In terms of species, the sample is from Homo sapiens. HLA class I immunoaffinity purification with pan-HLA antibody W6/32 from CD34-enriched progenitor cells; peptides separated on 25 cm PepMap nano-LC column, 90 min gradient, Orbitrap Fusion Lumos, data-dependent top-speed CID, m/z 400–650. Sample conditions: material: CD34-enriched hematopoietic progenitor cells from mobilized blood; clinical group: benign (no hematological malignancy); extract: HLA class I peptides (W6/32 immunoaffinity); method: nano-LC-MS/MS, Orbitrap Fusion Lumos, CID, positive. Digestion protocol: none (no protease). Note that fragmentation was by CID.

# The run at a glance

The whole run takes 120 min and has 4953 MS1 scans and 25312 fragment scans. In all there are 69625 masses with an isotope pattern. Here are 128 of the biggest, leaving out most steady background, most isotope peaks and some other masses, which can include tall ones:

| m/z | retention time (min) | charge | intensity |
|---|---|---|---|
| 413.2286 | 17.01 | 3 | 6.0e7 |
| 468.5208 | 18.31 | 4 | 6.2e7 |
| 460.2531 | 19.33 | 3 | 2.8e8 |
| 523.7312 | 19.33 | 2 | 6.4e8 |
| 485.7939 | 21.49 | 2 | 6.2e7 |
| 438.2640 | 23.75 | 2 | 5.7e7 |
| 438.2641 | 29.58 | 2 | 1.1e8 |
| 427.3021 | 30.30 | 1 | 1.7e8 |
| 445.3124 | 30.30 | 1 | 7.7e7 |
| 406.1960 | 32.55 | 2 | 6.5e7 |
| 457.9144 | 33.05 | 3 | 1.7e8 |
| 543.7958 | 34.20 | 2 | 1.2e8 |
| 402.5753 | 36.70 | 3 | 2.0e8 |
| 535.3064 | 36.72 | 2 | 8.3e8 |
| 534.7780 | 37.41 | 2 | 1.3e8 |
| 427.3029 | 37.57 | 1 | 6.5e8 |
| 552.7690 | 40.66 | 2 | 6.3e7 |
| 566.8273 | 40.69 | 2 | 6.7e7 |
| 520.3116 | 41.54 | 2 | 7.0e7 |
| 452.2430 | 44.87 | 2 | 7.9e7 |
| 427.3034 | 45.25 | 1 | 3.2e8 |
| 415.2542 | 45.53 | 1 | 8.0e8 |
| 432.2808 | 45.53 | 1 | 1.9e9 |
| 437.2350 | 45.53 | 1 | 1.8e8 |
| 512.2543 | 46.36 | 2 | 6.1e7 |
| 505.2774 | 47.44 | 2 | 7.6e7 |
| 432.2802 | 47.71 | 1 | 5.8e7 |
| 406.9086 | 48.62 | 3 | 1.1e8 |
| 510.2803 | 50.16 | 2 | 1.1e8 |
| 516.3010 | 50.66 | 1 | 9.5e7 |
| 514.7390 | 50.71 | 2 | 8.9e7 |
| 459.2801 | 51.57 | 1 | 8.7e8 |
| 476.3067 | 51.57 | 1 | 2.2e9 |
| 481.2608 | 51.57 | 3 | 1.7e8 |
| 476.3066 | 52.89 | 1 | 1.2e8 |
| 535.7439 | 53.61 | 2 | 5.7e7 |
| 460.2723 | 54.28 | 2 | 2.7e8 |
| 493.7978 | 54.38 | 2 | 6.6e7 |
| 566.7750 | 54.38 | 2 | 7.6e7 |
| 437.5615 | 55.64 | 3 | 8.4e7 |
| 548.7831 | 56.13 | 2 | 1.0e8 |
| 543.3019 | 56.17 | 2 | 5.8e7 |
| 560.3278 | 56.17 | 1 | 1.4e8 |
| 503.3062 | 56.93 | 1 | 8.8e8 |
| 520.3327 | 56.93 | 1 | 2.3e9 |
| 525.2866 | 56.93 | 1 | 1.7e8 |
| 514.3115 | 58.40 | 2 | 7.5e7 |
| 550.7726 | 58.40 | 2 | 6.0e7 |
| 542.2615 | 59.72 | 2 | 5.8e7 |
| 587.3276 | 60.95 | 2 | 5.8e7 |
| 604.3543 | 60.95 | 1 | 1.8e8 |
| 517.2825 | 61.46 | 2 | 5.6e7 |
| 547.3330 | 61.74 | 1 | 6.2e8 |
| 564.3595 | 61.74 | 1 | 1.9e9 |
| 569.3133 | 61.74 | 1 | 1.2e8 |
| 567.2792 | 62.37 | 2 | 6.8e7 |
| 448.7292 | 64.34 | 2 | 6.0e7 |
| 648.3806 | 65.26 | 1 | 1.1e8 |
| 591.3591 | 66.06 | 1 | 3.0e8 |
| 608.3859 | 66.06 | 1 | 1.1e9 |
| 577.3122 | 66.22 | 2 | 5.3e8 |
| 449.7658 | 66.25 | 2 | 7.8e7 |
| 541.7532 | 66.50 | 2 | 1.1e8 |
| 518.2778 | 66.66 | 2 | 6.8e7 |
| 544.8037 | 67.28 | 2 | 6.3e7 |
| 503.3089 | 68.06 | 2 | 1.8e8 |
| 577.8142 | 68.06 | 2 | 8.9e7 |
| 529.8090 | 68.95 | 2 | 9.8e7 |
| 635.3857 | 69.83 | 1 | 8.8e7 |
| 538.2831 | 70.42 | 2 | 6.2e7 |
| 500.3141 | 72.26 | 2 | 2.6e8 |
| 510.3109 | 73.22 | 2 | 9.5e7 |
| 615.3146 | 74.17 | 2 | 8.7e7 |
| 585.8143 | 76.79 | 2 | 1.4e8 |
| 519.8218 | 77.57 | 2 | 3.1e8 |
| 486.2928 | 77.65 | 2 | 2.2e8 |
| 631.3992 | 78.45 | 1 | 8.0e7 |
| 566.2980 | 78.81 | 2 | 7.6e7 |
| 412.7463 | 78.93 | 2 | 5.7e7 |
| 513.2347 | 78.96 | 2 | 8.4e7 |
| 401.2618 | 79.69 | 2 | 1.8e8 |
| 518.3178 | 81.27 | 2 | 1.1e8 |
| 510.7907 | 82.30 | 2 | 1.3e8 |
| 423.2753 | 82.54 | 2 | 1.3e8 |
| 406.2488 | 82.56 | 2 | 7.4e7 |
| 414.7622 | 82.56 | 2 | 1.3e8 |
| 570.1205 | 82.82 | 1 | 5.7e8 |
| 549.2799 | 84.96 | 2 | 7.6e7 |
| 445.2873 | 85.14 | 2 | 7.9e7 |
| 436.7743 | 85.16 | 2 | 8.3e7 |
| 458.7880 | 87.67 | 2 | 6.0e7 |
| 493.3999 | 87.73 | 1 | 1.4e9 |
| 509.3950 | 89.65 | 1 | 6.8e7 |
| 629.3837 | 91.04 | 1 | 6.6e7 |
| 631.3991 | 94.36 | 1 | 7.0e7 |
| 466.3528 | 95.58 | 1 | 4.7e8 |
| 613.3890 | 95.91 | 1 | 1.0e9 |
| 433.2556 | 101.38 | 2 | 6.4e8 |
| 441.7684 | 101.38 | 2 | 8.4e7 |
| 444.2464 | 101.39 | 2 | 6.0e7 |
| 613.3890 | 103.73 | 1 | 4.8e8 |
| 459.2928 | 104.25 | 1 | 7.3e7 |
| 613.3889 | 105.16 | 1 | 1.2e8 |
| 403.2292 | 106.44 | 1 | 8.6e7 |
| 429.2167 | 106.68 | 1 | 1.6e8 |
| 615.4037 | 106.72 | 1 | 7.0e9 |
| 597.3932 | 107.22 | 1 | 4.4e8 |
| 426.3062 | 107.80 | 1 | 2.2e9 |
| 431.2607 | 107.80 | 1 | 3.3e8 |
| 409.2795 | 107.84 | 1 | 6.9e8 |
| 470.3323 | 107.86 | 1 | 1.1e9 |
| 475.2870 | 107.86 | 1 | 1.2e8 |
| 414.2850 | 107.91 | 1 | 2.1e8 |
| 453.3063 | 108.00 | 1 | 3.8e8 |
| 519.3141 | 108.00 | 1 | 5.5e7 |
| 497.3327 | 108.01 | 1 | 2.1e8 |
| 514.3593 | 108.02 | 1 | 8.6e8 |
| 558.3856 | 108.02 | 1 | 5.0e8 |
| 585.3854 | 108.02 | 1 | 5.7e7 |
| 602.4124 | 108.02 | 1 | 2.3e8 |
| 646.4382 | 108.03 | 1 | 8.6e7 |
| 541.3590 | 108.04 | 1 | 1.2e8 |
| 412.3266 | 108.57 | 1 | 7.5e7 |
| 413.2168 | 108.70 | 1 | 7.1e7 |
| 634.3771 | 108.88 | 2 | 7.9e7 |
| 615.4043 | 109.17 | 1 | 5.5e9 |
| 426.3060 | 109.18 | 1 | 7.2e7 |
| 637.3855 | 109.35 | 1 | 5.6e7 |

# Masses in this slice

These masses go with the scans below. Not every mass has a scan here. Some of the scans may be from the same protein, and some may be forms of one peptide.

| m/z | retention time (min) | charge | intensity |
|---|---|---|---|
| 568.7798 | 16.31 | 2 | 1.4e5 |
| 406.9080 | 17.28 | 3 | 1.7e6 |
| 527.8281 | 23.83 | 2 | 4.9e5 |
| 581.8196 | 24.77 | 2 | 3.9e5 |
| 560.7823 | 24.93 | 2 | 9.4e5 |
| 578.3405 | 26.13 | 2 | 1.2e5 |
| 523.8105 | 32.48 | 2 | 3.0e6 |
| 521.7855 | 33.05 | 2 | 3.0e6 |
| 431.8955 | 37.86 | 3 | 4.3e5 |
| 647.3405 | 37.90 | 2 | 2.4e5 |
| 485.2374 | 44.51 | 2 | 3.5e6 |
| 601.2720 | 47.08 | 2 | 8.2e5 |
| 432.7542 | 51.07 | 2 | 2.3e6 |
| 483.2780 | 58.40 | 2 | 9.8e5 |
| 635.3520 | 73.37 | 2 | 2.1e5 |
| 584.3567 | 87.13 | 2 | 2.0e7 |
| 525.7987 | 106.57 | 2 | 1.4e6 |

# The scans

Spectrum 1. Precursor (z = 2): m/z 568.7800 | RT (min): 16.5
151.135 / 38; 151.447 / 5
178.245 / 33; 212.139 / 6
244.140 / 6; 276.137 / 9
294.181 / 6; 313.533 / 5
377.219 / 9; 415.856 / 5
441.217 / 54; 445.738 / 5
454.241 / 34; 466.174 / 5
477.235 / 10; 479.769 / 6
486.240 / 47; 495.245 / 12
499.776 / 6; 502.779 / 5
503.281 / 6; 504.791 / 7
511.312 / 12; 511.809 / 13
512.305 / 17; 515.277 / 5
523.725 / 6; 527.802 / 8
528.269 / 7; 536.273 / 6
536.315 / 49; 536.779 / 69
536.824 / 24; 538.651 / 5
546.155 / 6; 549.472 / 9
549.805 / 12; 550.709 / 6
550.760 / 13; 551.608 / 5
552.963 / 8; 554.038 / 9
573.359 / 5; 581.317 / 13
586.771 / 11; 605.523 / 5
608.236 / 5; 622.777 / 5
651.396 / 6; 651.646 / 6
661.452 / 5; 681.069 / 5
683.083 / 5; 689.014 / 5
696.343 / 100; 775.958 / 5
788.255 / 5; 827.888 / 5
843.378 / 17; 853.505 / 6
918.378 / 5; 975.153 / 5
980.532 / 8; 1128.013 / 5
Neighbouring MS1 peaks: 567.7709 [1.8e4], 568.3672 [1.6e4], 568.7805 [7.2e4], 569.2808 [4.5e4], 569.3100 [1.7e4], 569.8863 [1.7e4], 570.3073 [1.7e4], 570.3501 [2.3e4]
Peak assignments: 696.34 [b6]; 536.78 [precursor-CH4SO++]; 441.22 [y3]; 486.24 [b8++]; 843.38 [b7]; 581.32 [b5]; 477.24 [b8-H2O++]; 377.22 [y3-CH4SO]; 294.18 [y2]; 244.14 [b2]
Best match: SRHSLDM[Oxidation]KF
Conf.: firm
Could also be: nothing close

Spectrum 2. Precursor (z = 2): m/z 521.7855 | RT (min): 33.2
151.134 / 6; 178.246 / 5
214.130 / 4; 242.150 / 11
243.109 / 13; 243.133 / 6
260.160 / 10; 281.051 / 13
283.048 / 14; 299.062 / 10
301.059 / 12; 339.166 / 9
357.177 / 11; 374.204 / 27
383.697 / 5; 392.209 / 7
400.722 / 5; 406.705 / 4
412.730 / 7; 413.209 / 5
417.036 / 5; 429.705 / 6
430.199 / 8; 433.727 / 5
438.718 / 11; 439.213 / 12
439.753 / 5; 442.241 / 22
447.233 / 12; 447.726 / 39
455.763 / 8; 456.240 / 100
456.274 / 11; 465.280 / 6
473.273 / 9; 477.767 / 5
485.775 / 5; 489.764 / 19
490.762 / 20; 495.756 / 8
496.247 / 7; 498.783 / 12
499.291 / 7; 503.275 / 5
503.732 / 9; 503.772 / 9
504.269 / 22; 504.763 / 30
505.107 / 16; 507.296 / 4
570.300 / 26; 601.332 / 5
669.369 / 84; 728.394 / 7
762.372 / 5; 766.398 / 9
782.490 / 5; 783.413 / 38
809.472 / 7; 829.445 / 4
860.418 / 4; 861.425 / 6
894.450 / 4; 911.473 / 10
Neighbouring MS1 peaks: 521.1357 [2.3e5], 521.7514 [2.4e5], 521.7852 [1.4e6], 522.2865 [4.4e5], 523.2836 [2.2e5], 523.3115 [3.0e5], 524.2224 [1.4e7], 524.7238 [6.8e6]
Peak assignments: 456.24 [b8++]; 669.37 [b6]; 447.73 [b8-NH3++]; 783.41 [b7]; 374.20 [y3]; 570.30 [b5]; 442.24 [b4]; 243.11 [internal-NQ]; 447.23 [b8-H2O++]; 242.15 [y2-H2O]; 357.18 [y3-NH3]; 260.16 [y2]; 911.47 [b8]; 473.27 [y4]; 392.21 [b7++]; 243.13 [y2-NH3]; 383.70 [b7-NH3++]; 601.33 [y5]; 894.45 [b8-NH3]; 829.45 [y7]; 214.13 [b2]
Best match: GRIDQVNQL
Conf.: firm
Could also be: nothing close

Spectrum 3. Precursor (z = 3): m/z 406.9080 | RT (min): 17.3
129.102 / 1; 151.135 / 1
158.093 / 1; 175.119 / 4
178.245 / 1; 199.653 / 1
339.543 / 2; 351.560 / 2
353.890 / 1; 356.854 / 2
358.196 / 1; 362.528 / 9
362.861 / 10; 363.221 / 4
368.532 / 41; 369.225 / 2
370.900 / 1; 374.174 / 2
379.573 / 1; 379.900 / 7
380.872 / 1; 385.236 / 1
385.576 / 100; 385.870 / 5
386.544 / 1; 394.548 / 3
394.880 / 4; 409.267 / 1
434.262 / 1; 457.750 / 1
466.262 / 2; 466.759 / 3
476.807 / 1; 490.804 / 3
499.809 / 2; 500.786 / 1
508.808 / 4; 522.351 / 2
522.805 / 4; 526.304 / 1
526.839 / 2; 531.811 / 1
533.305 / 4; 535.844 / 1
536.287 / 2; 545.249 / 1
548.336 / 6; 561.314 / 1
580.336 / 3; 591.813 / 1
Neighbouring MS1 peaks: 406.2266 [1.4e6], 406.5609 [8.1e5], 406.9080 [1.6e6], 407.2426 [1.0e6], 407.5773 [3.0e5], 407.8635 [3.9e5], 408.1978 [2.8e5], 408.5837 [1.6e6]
Peak assignments: 385.58 [precursor-CH4SO+++]; 533.31 [y5]; 175.12 [y1]; 522.81 [b9++]; 522.35 [b4-NH3]; 466.26 [b8++]; 499.81 [y9-CH4SO++]; 158.09 [y1-NH3]; 409.27 [b3-NH3]; 531.81 [y9++]; 457.75 [b8-NH3++]
Best match: RRILM[Oxidation]GSTLR
Conf.: good
Could also be: nothing close

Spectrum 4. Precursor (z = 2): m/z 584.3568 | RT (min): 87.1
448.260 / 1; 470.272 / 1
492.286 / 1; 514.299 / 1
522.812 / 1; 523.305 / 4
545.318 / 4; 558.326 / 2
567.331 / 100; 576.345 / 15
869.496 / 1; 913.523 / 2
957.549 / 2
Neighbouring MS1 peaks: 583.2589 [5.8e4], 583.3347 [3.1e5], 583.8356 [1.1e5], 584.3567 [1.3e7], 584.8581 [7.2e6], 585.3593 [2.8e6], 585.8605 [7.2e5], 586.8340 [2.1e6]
Peak assignments: no assignments
Best match: no confident match

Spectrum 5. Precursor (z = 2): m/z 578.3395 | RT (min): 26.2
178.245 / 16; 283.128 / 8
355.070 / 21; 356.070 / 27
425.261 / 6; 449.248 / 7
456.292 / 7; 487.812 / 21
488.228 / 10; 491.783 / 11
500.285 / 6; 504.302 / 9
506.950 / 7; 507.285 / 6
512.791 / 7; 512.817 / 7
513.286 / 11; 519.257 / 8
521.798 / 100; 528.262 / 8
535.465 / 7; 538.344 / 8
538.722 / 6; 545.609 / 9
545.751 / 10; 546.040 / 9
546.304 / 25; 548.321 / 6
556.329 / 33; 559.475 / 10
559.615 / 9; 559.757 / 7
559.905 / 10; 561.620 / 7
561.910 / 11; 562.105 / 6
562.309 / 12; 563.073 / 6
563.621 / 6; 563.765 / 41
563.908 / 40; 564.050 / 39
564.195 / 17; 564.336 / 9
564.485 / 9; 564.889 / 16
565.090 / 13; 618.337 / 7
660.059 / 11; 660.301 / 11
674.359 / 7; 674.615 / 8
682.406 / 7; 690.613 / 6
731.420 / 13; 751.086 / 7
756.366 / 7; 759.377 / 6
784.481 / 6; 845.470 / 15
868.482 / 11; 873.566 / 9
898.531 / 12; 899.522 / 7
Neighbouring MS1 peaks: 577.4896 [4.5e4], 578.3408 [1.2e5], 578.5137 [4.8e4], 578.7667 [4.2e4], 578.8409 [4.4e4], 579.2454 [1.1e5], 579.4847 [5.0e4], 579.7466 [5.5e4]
Peak assignments: 731.42 [b6]; 898.53 [y7]; 868.48 [b7]; 519.26 [b4]; 538.34 [y4]; 512.79 [b8++]; 618.34 [b5]; 425.26 [y3]; 784.48 [y6]
Best match: TRNFVIHRL
Conf.: good
Could also be: nothing close

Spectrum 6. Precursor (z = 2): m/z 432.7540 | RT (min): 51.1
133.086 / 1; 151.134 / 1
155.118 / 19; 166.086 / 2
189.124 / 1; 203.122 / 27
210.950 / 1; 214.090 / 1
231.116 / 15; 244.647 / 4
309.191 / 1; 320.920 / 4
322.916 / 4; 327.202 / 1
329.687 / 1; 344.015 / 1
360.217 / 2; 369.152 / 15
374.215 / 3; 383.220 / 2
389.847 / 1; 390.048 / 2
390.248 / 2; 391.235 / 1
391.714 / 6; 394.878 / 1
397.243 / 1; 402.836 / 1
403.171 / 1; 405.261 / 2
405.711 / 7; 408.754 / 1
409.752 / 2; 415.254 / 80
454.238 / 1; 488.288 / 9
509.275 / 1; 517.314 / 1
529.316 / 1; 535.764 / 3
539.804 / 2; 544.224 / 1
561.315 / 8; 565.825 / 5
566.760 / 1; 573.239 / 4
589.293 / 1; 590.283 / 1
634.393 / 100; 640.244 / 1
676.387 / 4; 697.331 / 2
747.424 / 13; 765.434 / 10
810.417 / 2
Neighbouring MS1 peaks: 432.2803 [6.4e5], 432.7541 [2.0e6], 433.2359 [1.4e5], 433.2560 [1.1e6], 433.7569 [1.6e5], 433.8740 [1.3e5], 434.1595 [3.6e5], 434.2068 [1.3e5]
Peak assignments: 634.39 [y6]; 203.12 [a2]; 231.12 [b2]; 747.42 [b7]; 765.43 [y7]; 676.39 [b6]; 374.22 [b7++]; 383.22 [y7++]; 529.32 [b5]; 309.19 [y6-NH3++]; 189.12 [y2]
Best match: VMGKIFAV
Conf.: firm
Could also be: nothing close

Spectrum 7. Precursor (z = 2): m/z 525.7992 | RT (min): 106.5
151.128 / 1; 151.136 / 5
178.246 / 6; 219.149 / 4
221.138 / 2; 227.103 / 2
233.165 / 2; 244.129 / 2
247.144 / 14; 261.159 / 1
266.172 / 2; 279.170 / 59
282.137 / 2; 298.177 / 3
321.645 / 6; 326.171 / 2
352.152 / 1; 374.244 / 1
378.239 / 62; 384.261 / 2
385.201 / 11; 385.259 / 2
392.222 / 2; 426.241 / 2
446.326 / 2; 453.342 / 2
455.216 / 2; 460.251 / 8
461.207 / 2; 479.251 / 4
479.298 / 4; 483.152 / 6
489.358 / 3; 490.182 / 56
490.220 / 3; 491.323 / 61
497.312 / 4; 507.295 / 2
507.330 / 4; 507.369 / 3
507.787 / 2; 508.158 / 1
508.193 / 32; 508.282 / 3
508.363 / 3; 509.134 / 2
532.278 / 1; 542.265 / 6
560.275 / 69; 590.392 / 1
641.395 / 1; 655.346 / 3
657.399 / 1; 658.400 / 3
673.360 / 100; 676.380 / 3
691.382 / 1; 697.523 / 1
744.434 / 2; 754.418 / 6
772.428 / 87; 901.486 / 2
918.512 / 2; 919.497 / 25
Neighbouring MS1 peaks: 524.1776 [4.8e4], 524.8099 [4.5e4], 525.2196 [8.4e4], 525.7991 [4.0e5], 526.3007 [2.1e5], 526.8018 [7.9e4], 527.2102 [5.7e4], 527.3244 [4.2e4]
Peak assignments: 673.36 [b6]; 772.43 [b7]; 560.28 [b5]; 378.24 [y3]; 491.32 [y4]; 279.17 [y2]; 919.50 [b8]; 247.14 [internal-VF]; 754.42 [b7-H2O]; 542.27 [b5-H2O]; 219.15 [internal-VF-CO]; 655.35 [b6-H2O]; 461.21 [b4]; 901.49 [b8-H2O]; 744.43 [a7]; 590.39 [y5]; 532.28 [a5]; 261.16 [y2-H2O]
Best match: LMTDVLVFL
Conf.: firm
Could also be: nothing close

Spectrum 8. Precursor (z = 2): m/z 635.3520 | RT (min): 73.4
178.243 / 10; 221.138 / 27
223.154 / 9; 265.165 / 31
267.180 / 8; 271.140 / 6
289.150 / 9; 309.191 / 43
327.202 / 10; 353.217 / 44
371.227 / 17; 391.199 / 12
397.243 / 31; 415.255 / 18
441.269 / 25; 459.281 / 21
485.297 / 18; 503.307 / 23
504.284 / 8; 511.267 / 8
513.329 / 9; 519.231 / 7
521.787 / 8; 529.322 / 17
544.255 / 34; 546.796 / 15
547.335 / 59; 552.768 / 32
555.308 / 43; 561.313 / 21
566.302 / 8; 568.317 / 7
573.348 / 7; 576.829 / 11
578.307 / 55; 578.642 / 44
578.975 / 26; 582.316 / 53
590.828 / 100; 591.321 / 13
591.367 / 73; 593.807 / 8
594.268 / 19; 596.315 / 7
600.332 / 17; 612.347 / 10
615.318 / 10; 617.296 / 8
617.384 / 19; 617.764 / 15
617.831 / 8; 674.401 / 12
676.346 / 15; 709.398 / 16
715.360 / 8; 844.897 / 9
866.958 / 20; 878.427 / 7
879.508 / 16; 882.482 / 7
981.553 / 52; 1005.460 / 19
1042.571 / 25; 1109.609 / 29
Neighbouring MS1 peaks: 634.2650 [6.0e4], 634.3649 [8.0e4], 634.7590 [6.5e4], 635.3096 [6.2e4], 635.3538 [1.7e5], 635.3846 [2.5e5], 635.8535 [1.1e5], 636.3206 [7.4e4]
Peak assignments: 590.83 [b11++]; 582.32 [b11-NH3++]; 981.55 [b9]; 555.31 [b10++]; 1109.61 [b10]; 1042.57 [y10]; 879.51 [y9]; 709.40 [y7]; 546.80 [b10-NH3++]; 391.20 [b3]; 289.15 [y3]; 521.79 [y10++]; 596.32 [y6]; 271.14 [y3-H2O]
Best match: NLYGLLHGLQAA
Conf.: firm
Could also be: nothing close

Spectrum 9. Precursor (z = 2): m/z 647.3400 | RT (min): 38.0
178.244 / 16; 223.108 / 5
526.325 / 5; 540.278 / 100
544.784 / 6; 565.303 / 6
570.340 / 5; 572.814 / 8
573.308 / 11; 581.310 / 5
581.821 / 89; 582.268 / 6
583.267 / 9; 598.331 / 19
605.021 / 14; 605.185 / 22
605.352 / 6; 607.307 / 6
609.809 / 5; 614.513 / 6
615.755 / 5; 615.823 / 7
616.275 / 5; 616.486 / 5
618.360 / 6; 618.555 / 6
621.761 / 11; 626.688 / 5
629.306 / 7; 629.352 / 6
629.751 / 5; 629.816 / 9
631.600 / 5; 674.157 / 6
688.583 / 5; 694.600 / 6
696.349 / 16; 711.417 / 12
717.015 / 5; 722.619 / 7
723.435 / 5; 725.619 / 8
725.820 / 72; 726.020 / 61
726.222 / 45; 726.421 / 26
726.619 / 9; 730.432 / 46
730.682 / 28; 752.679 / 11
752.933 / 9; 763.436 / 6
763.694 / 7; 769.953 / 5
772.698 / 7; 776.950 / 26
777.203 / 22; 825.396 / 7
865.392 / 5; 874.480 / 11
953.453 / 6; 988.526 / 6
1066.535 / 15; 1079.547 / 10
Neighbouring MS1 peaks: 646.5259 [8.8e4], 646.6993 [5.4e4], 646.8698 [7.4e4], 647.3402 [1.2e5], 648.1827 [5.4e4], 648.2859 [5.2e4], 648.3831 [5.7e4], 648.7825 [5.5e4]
Peak assignments: 598.33 [b5]; 696.35 [y5]; 1066.54 [y8]; 711.42 [b6]; 874.48 [b7]; 583.27 [y4]; 572.81 [b9++]; 825.40 [y6]; 988.53 [b8]; 953.45 [y7]; 570.34 [a5]; 581.31 [b5-NH3]
Best match: ARLQEIYNRM
Conf.: good
Could also be: nothing close

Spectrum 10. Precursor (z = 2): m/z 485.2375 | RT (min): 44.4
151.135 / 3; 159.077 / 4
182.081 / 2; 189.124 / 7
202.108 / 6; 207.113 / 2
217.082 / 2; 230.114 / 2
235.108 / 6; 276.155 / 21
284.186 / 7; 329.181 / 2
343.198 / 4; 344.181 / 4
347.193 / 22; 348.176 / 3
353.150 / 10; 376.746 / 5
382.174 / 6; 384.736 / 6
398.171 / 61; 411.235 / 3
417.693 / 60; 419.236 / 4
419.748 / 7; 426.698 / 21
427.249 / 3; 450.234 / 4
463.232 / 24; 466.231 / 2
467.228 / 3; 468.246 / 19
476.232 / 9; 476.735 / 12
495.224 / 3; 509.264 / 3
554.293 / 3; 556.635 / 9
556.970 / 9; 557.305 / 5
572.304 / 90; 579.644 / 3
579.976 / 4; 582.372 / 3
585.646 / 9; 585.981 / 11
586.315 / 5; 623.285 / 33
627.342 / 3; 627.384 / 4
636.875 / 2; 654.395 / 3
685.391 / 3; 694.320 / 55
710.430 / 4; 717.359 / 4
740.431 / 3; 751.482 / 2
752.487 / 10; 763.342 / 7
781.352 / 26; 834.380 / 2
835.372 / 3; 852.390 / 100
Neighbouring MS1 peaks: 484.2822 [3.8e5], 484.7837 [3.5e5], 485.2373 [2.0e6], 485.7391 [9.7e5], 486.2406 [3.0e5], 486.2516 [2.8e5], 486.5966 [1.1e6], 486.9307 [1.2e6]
Peak assignments: 852.39 [b8]; 572.30 [y6]; 398.17 [b3]; 694.32 [b6]; 623.29 [b5]; 781.35 [b7]; 347.19 [y4]; 276.16 [y3]; 476.23 [precursor-H2O++]; 189.12 [y2]; 763.34 [b7-H2O]; 235.11 [b2]; 159.08 [internal-AS]; 717.36 [y7-H2O]; 467.23 [a4]; 554.29 [y6-H2O]; 495.22 [b4]; 207.11 [a2]; 230.11 [internal-ASA]; 329.18 [y4-H2O]; 834.38 [b8-H2O]
Best match: YAYPQASAV
Conf.: firm
Could also be: nothing close

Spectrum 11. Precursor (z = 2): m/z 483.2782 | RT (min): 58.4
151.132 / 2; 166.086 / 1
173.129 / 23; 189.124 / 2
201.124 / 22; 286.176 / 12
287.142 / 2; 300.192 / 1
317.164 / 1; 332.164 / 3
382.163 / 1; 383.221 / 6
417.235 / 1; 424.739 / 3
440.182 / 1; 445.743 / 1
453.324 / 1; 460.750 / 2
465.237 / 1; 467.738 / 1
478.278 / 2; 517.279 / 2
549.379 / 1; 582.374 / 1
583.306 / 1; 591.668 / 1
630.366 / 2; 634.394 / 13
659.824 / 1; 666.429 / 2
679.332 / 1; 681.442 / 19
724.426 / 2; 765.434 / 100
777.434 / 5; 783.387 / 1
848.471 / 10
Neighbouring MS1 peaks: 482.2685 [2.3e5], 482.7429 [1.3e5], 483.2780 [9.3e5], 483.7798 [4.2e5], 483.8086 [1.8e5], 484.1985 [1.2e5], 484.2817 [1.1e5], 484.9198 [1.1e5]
Relative to scan 6, the neutral mass is about 101.05 Da heavier. The peaks in common include that scan's y2, y6, y7 and y7++. Shifted by that mass, divided by the ion's charge: scan 6's b2 to 332.16 (b3 here), b5 to 630.37 (b6 here), b6 to 777.43 (b7 here), b7 to 848.47 (b8 here), b7++ to 424.74 (b8++ here).
Peak assignments: 765.43 [y7]; 173.13 [a2]; 201.12 [b2]; 634.39 [y6]; 848.47 [b8]; 383.22 [y7++]; 777.43 [b7]; 332.16 [b3]; 424.74 [b8++]; 630.37 [b6]; 189.12 [y2]; 517.28 [b5]; 317.16 [internal-MGK]
Best match: TVMGKIFAV
Conf.: firm
Could also be: nothing close

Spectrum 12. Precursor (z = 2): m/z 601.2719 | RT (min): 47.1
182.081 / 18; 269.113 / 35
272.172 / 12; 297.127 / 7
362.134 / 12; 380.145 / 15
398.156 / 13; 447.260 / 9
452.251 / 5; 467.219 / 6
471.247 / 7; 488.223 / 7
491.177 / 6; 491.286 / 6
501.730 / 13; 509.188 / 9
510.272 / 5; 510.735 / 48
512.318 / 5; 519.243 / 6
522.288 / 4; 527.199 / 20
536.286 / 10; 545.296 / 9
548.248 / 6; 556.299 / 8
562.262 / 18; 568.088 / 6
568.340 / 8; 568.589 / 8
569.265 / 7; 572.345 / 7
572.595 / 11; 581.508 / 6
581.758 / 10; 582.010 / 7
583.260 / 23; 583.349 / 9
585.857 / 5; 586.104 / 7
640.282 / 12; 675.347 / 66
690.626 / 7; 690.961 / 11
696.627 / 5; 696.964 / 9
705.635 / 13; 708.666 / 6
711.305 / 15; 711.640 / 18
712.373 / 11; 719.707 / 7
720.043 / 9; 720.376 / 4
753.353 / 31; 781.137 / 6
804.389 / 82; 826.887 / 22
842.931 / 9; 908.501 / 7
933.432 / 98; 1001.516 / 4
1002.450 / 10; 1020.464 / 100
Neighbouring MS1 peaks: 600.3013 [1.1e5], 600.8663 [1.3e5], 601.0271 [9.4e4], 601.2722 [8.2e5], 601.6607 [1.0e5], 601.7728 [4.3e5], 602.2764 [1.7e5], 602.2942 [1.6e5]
Peak assignments: 1020.46 [b8]; 933.43 [b7]; 804.39 [b6]; 675.35 [b5]; 510.74 [b8++]; 269.11 [y2]; 527.20 [y4]; 182.08 [y1]; 562.26 [b4]; 380.15 [y3-H2O]; 398.16 [y3]; 501.73 [b8-H2O++]; 640.28 [y5]; 1002.45 [b8-H2O]; 509.19 [y4-H2O]; 467.22 [b7++]; 519.24 [internal-EFEL]
Best match: REFELEESY
Conf.: firm
Could also be: nothing close

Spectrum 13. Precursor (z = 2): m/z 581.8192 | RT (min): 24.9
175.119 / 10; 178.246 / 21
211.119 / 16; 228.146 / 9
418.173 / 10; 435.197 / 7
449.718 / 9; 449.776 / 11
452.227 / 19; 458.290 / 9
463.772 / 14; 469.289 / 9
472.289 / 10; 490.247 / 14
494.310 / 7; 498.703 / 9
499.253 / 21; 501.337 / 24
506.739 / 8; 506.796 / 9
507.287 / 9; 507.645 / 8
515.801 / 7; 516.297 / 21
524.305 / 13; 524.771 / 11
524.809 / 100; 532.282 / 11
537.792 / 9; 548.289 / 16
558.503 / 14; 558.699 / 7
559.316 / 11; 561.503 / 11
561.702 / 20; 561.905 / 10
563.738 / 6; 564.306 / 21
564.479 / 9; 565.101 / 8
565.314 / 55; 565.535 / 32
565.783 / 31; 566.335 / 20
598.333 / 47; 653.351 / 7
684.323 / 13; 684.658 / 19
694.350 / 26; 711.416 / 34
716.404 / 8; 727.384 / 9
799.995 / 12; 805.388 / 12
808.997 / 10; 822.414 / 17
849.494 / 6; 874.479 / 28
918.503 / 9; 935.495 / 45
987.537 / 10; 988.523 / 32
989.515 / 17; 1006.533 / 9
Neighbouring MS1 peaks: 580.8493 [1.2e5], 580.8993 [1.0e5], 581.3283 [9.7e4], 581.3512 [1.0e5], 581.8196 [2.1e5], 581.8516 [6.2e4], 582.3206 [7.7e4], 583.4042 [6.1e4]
Compared with scan 9, this peptide measures about 131.04 Da lighter. Shared peaks include that scan's b5, b6, b7 and b8. Moved by the same mass: that scan's y4 to 452.23 (y3 here), y5 to 565.31 (y4 here), y6 to 694.35 (y5 here), y7 to 822.41 (y6 here), y8 to 935.50 (y7 here).
Peak assignments: 565.31 [y4]; 598.33 [b5]; 935.50 [y7]; 711.42 [b6]; 988.52 [b8]; 874.48 [b7]; 694.35 [y5]; 452.23 [y3]; 822.41 [y6]; 211.12 [b2-NH3]; 548.29 [y4-NH3]; 805.39 [y6-NH3]; 175.12 [y1]; 469.29 [b4]; 228.15 [b2]; 537.79 [y8-NH3++]; 435.20 [y3-NH3]
Best match: ARLQEIYNR
Conf.: firm
Could also be: nothing close

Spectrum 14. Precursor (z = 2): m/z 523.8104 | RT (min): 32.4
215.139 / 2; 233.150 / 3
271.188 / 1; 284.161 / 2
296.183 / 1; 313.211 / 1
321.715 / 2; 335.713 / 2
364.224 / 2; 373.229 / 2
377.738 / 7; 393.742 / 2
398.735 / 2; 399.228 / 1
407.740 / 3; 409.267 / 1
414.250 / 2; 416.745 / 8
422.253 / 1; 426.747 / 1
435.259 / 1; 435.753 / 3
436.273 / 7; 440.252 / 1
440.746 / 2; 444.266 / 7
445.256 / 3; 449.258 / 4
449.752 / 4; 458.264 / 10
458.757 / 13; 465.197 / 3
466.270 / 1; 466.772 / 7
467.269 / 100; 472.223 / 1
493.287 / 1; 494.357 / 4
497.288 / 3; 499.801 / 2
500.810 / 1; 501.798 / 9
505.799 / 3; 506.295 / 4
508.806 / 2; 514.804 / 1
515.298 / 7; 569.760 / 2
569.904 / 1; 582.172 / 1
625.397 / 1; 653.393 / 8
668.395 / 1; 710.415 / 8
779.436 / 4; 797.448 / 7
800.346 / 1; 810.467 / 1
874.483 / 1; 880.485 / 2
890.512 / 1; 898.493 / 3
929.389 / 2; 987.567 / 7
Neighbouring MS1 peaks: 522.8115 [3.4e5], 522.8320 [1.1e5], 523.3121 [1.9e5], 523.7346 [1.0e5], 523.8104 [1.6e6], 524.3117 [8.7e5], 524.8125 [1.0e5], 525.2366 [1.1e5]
Peak assignments: 458.26 [b8++]; 710.42 [b6-NH3]; 653.39 [b5-NH3]; 515.30 [precursor-NH3++]; 797.45 [b7-NH3]; 449.26 [b8-H2O++]; 449.75 [b8-NH3++]; 898.49 [b8-NH3]; 233.15 [y2]; 407.74 [b7++]; 364.22 [b6++]; 398.74 [b7-H2O++]; 215.14 [y2-H2O]; 335.71 [b5++]; 409.27 [b3-NH3]; 296.18 [b2-NH3]; 399.23 [b7-NH3++]; 890.51 [y8]; 313.21 [b2]; 514.80 [precursor-H2O++]
Best match: RRILMGSTL
Conf.: firm
Could also be: nothing close

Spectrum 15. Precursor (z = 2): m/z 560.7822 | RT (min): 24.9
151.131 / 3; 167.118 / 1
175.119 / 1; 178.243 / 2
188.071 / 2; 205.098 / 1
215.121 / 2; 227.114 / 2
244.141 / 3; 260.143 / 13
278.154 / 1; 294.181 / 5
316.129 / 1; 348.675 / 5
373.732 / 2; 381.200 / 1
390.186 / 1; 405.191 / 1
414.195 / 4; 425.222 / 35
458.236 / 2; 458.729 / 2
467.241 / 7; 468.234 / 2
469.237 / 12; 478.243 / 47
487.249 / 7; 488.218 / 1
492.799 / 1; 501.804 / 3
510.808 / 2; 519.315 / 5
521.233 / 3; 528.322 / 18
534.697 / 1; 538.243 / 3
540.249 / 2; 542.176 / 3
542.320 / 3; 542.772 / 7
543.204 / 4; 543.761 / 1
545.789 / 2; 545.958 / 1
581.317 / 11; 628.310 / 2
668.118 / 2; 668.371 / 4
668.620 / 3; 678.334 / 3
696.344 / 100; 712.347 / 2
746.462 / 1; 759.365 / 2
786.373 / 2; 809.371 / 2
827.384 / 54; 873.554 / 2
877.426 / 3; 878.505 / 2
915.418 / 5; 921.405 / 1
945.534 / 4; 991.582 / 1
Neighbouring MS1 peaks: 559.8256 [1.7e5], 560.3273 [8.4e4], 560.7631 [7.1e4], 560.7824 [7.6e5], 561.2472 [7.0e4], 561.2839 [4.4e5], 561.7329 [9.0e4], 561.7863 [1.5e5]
Relative to scan 1, the neutral mass is about 16.00 Da lighter. Shared peaks include scan 1's b2, b5, b6 and y2. Moved by the same mass, divided by the ion's charge: that scan's b7 to 827.38, b8++ to 478.24, y3 to 425.22.
Peak assignments: 696.34 [b6]; 827.38 [b7]; 478.24 [b8++]; 425.22 [y3]; 260.14 [internal-MK]; 469.24 [b8-H2O++]; 581.32 [b5]; 294.18 [y2]; 348.68 [b6++]; 414.20 [b7++]; 877.43 [y7]; 678.33 [b6-H2O]; 244.14 [b2]; 809.37 [b7-H2O]; 468.23 [b4]; 540.25 [y4]; 227.11 [b2-NH3]; 381.20 [b3]; 405.19 [b7-H2O++]
Best match: SRHSLDMKF
Conf.: firm
Could also be: nothing close

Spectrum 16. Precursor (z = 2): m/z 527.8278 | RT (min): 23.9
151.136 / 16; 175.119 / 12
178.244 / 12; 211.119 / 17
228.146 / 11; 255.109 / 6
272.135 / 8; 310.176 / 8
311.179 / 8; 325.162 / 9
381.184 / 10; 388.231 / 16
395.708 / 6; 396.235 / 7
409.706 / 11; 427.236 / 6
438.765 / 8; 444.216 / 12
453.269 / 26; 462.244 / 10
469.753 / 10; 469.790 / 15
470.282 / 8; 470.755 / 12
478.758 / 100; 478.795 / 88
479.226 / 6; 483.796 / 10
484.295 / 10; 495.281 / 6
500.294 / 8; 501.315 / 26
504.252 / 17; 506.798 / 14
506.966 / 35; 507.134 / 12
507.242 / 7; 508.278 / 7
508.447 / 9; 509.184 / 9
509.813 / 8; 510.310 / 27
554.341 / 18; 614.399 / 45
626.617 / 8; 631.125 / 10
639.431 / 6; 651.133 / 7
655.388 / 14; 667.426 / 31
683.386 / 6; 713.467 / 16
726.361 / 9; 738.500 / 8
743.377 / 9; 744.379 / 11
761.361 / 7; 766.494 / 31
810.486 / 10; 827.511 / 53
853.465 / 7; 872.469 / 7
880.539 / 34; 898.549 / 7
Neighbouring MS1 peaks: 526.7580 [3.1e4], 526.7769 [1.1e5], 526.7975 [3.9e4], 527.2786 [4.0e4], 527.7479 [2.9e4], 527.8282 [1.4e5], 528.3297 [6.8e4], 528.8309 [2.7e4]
Peak assignments: 827.51 [y7]; 614.40 [y5]; 880.54 [b8]; 766.49 [b7]; 667.43 [b6]; 501.32 [y4]; 554.34 [b5]; 211.12 [b2-NH3]; 713.47 [y6]; 388.23 [y3]; 175.12 [y1]; 228.15 [b2]; 810.49 [y7-NH3]; 484.30 [y8-NH3++ isotope]; 483.80 [y8-NH3++]; 325.16 [b3-NH3]; 738.50 [a7]; 272.14 [y2-NH3]; 639.43 [a6]
Best match: ARNVLLVNR
Conf.: firm
Could also be: nothing close

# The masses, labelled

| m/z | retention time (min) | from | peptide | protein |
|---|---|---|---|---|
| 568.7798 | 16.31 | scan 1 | SRHSLDM[Oxidation]KF | HIF1A (or a close relative) |
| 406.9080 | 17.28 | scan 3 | RRILM[Oxidation]GSTLR | PRKAR1A (or a close relative) |
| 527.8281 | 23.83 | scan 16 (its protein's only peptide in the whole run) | ARNVLLVNR | ZAP70 (rests on one peptide) |
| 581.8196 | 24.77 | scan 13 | ARLQEIYNR | ARHGEF2 |
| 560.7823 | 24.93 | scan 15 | SRHSLDMKF | HIF1A (or a close relative) |
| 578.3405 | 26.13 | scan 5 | TRNFVIHRL | ARHGEF2 |
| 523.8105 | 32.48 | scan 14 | RRILMGSTL | PRKAR1A (or a close relative) |
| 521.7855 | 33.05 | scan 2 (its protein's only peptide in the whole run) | GRIDQVNQL | COPS2 (rests on one peptide) |
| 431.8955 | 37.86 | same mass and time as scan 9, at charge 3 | ARLQEIYNRM | ARHGEF2 |
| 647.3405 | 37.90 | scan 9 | ARLQEIYNRM | ARHGEF2 |
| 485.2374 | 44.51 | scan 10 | YAYPQASAV | FKBP15 |
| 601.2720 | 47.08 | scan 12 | REFELEESY | FKBP15 |
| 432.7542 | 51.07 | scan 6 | VMGKIFAV | KLHL8 |
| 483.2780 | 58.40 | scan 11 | TVMGKIFAV | KLHL8 |
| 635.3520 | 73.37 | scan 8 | NLYGLLHGLQAA | ARHGEF2 |
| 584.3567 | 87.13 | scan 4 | likely a PEG-type polymer or detergent, in a series 44.026 Da apart in neutral mass | - |
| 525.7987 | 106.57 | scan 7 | LMTDVLVFL | ARHGEF2 |

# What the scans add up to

- Scans 3 and 14: 2 peptides of cAMP-dependent protein kinase type I-alpha regulatory subunit (PRKAR1A, P10644). These scans cover residues 232-241 of its 381 residues. Each could also come from a close relative.
- Scans 5, 7, 8, 9 and 13: 5 peptides of Rho guanine nucleotide exchange factor 2 (ARHGEF2, Q92974). These scans cover residues 310-318, 440-449, 495-503 and 744-755 of its 986 residues.
- Scans 6 and 11: 2 peptides of Kelch-like protein 8 (KLHL8, Q9P2G9). These scans cover residues 551-559 of its 620 residues.
- Scans 10 and 12: 2 peptides of FK506-binding protein 15 (FKBP15, Q5T1M5). These scans cover residues 469-477 and 900-908 of its 1219 residues.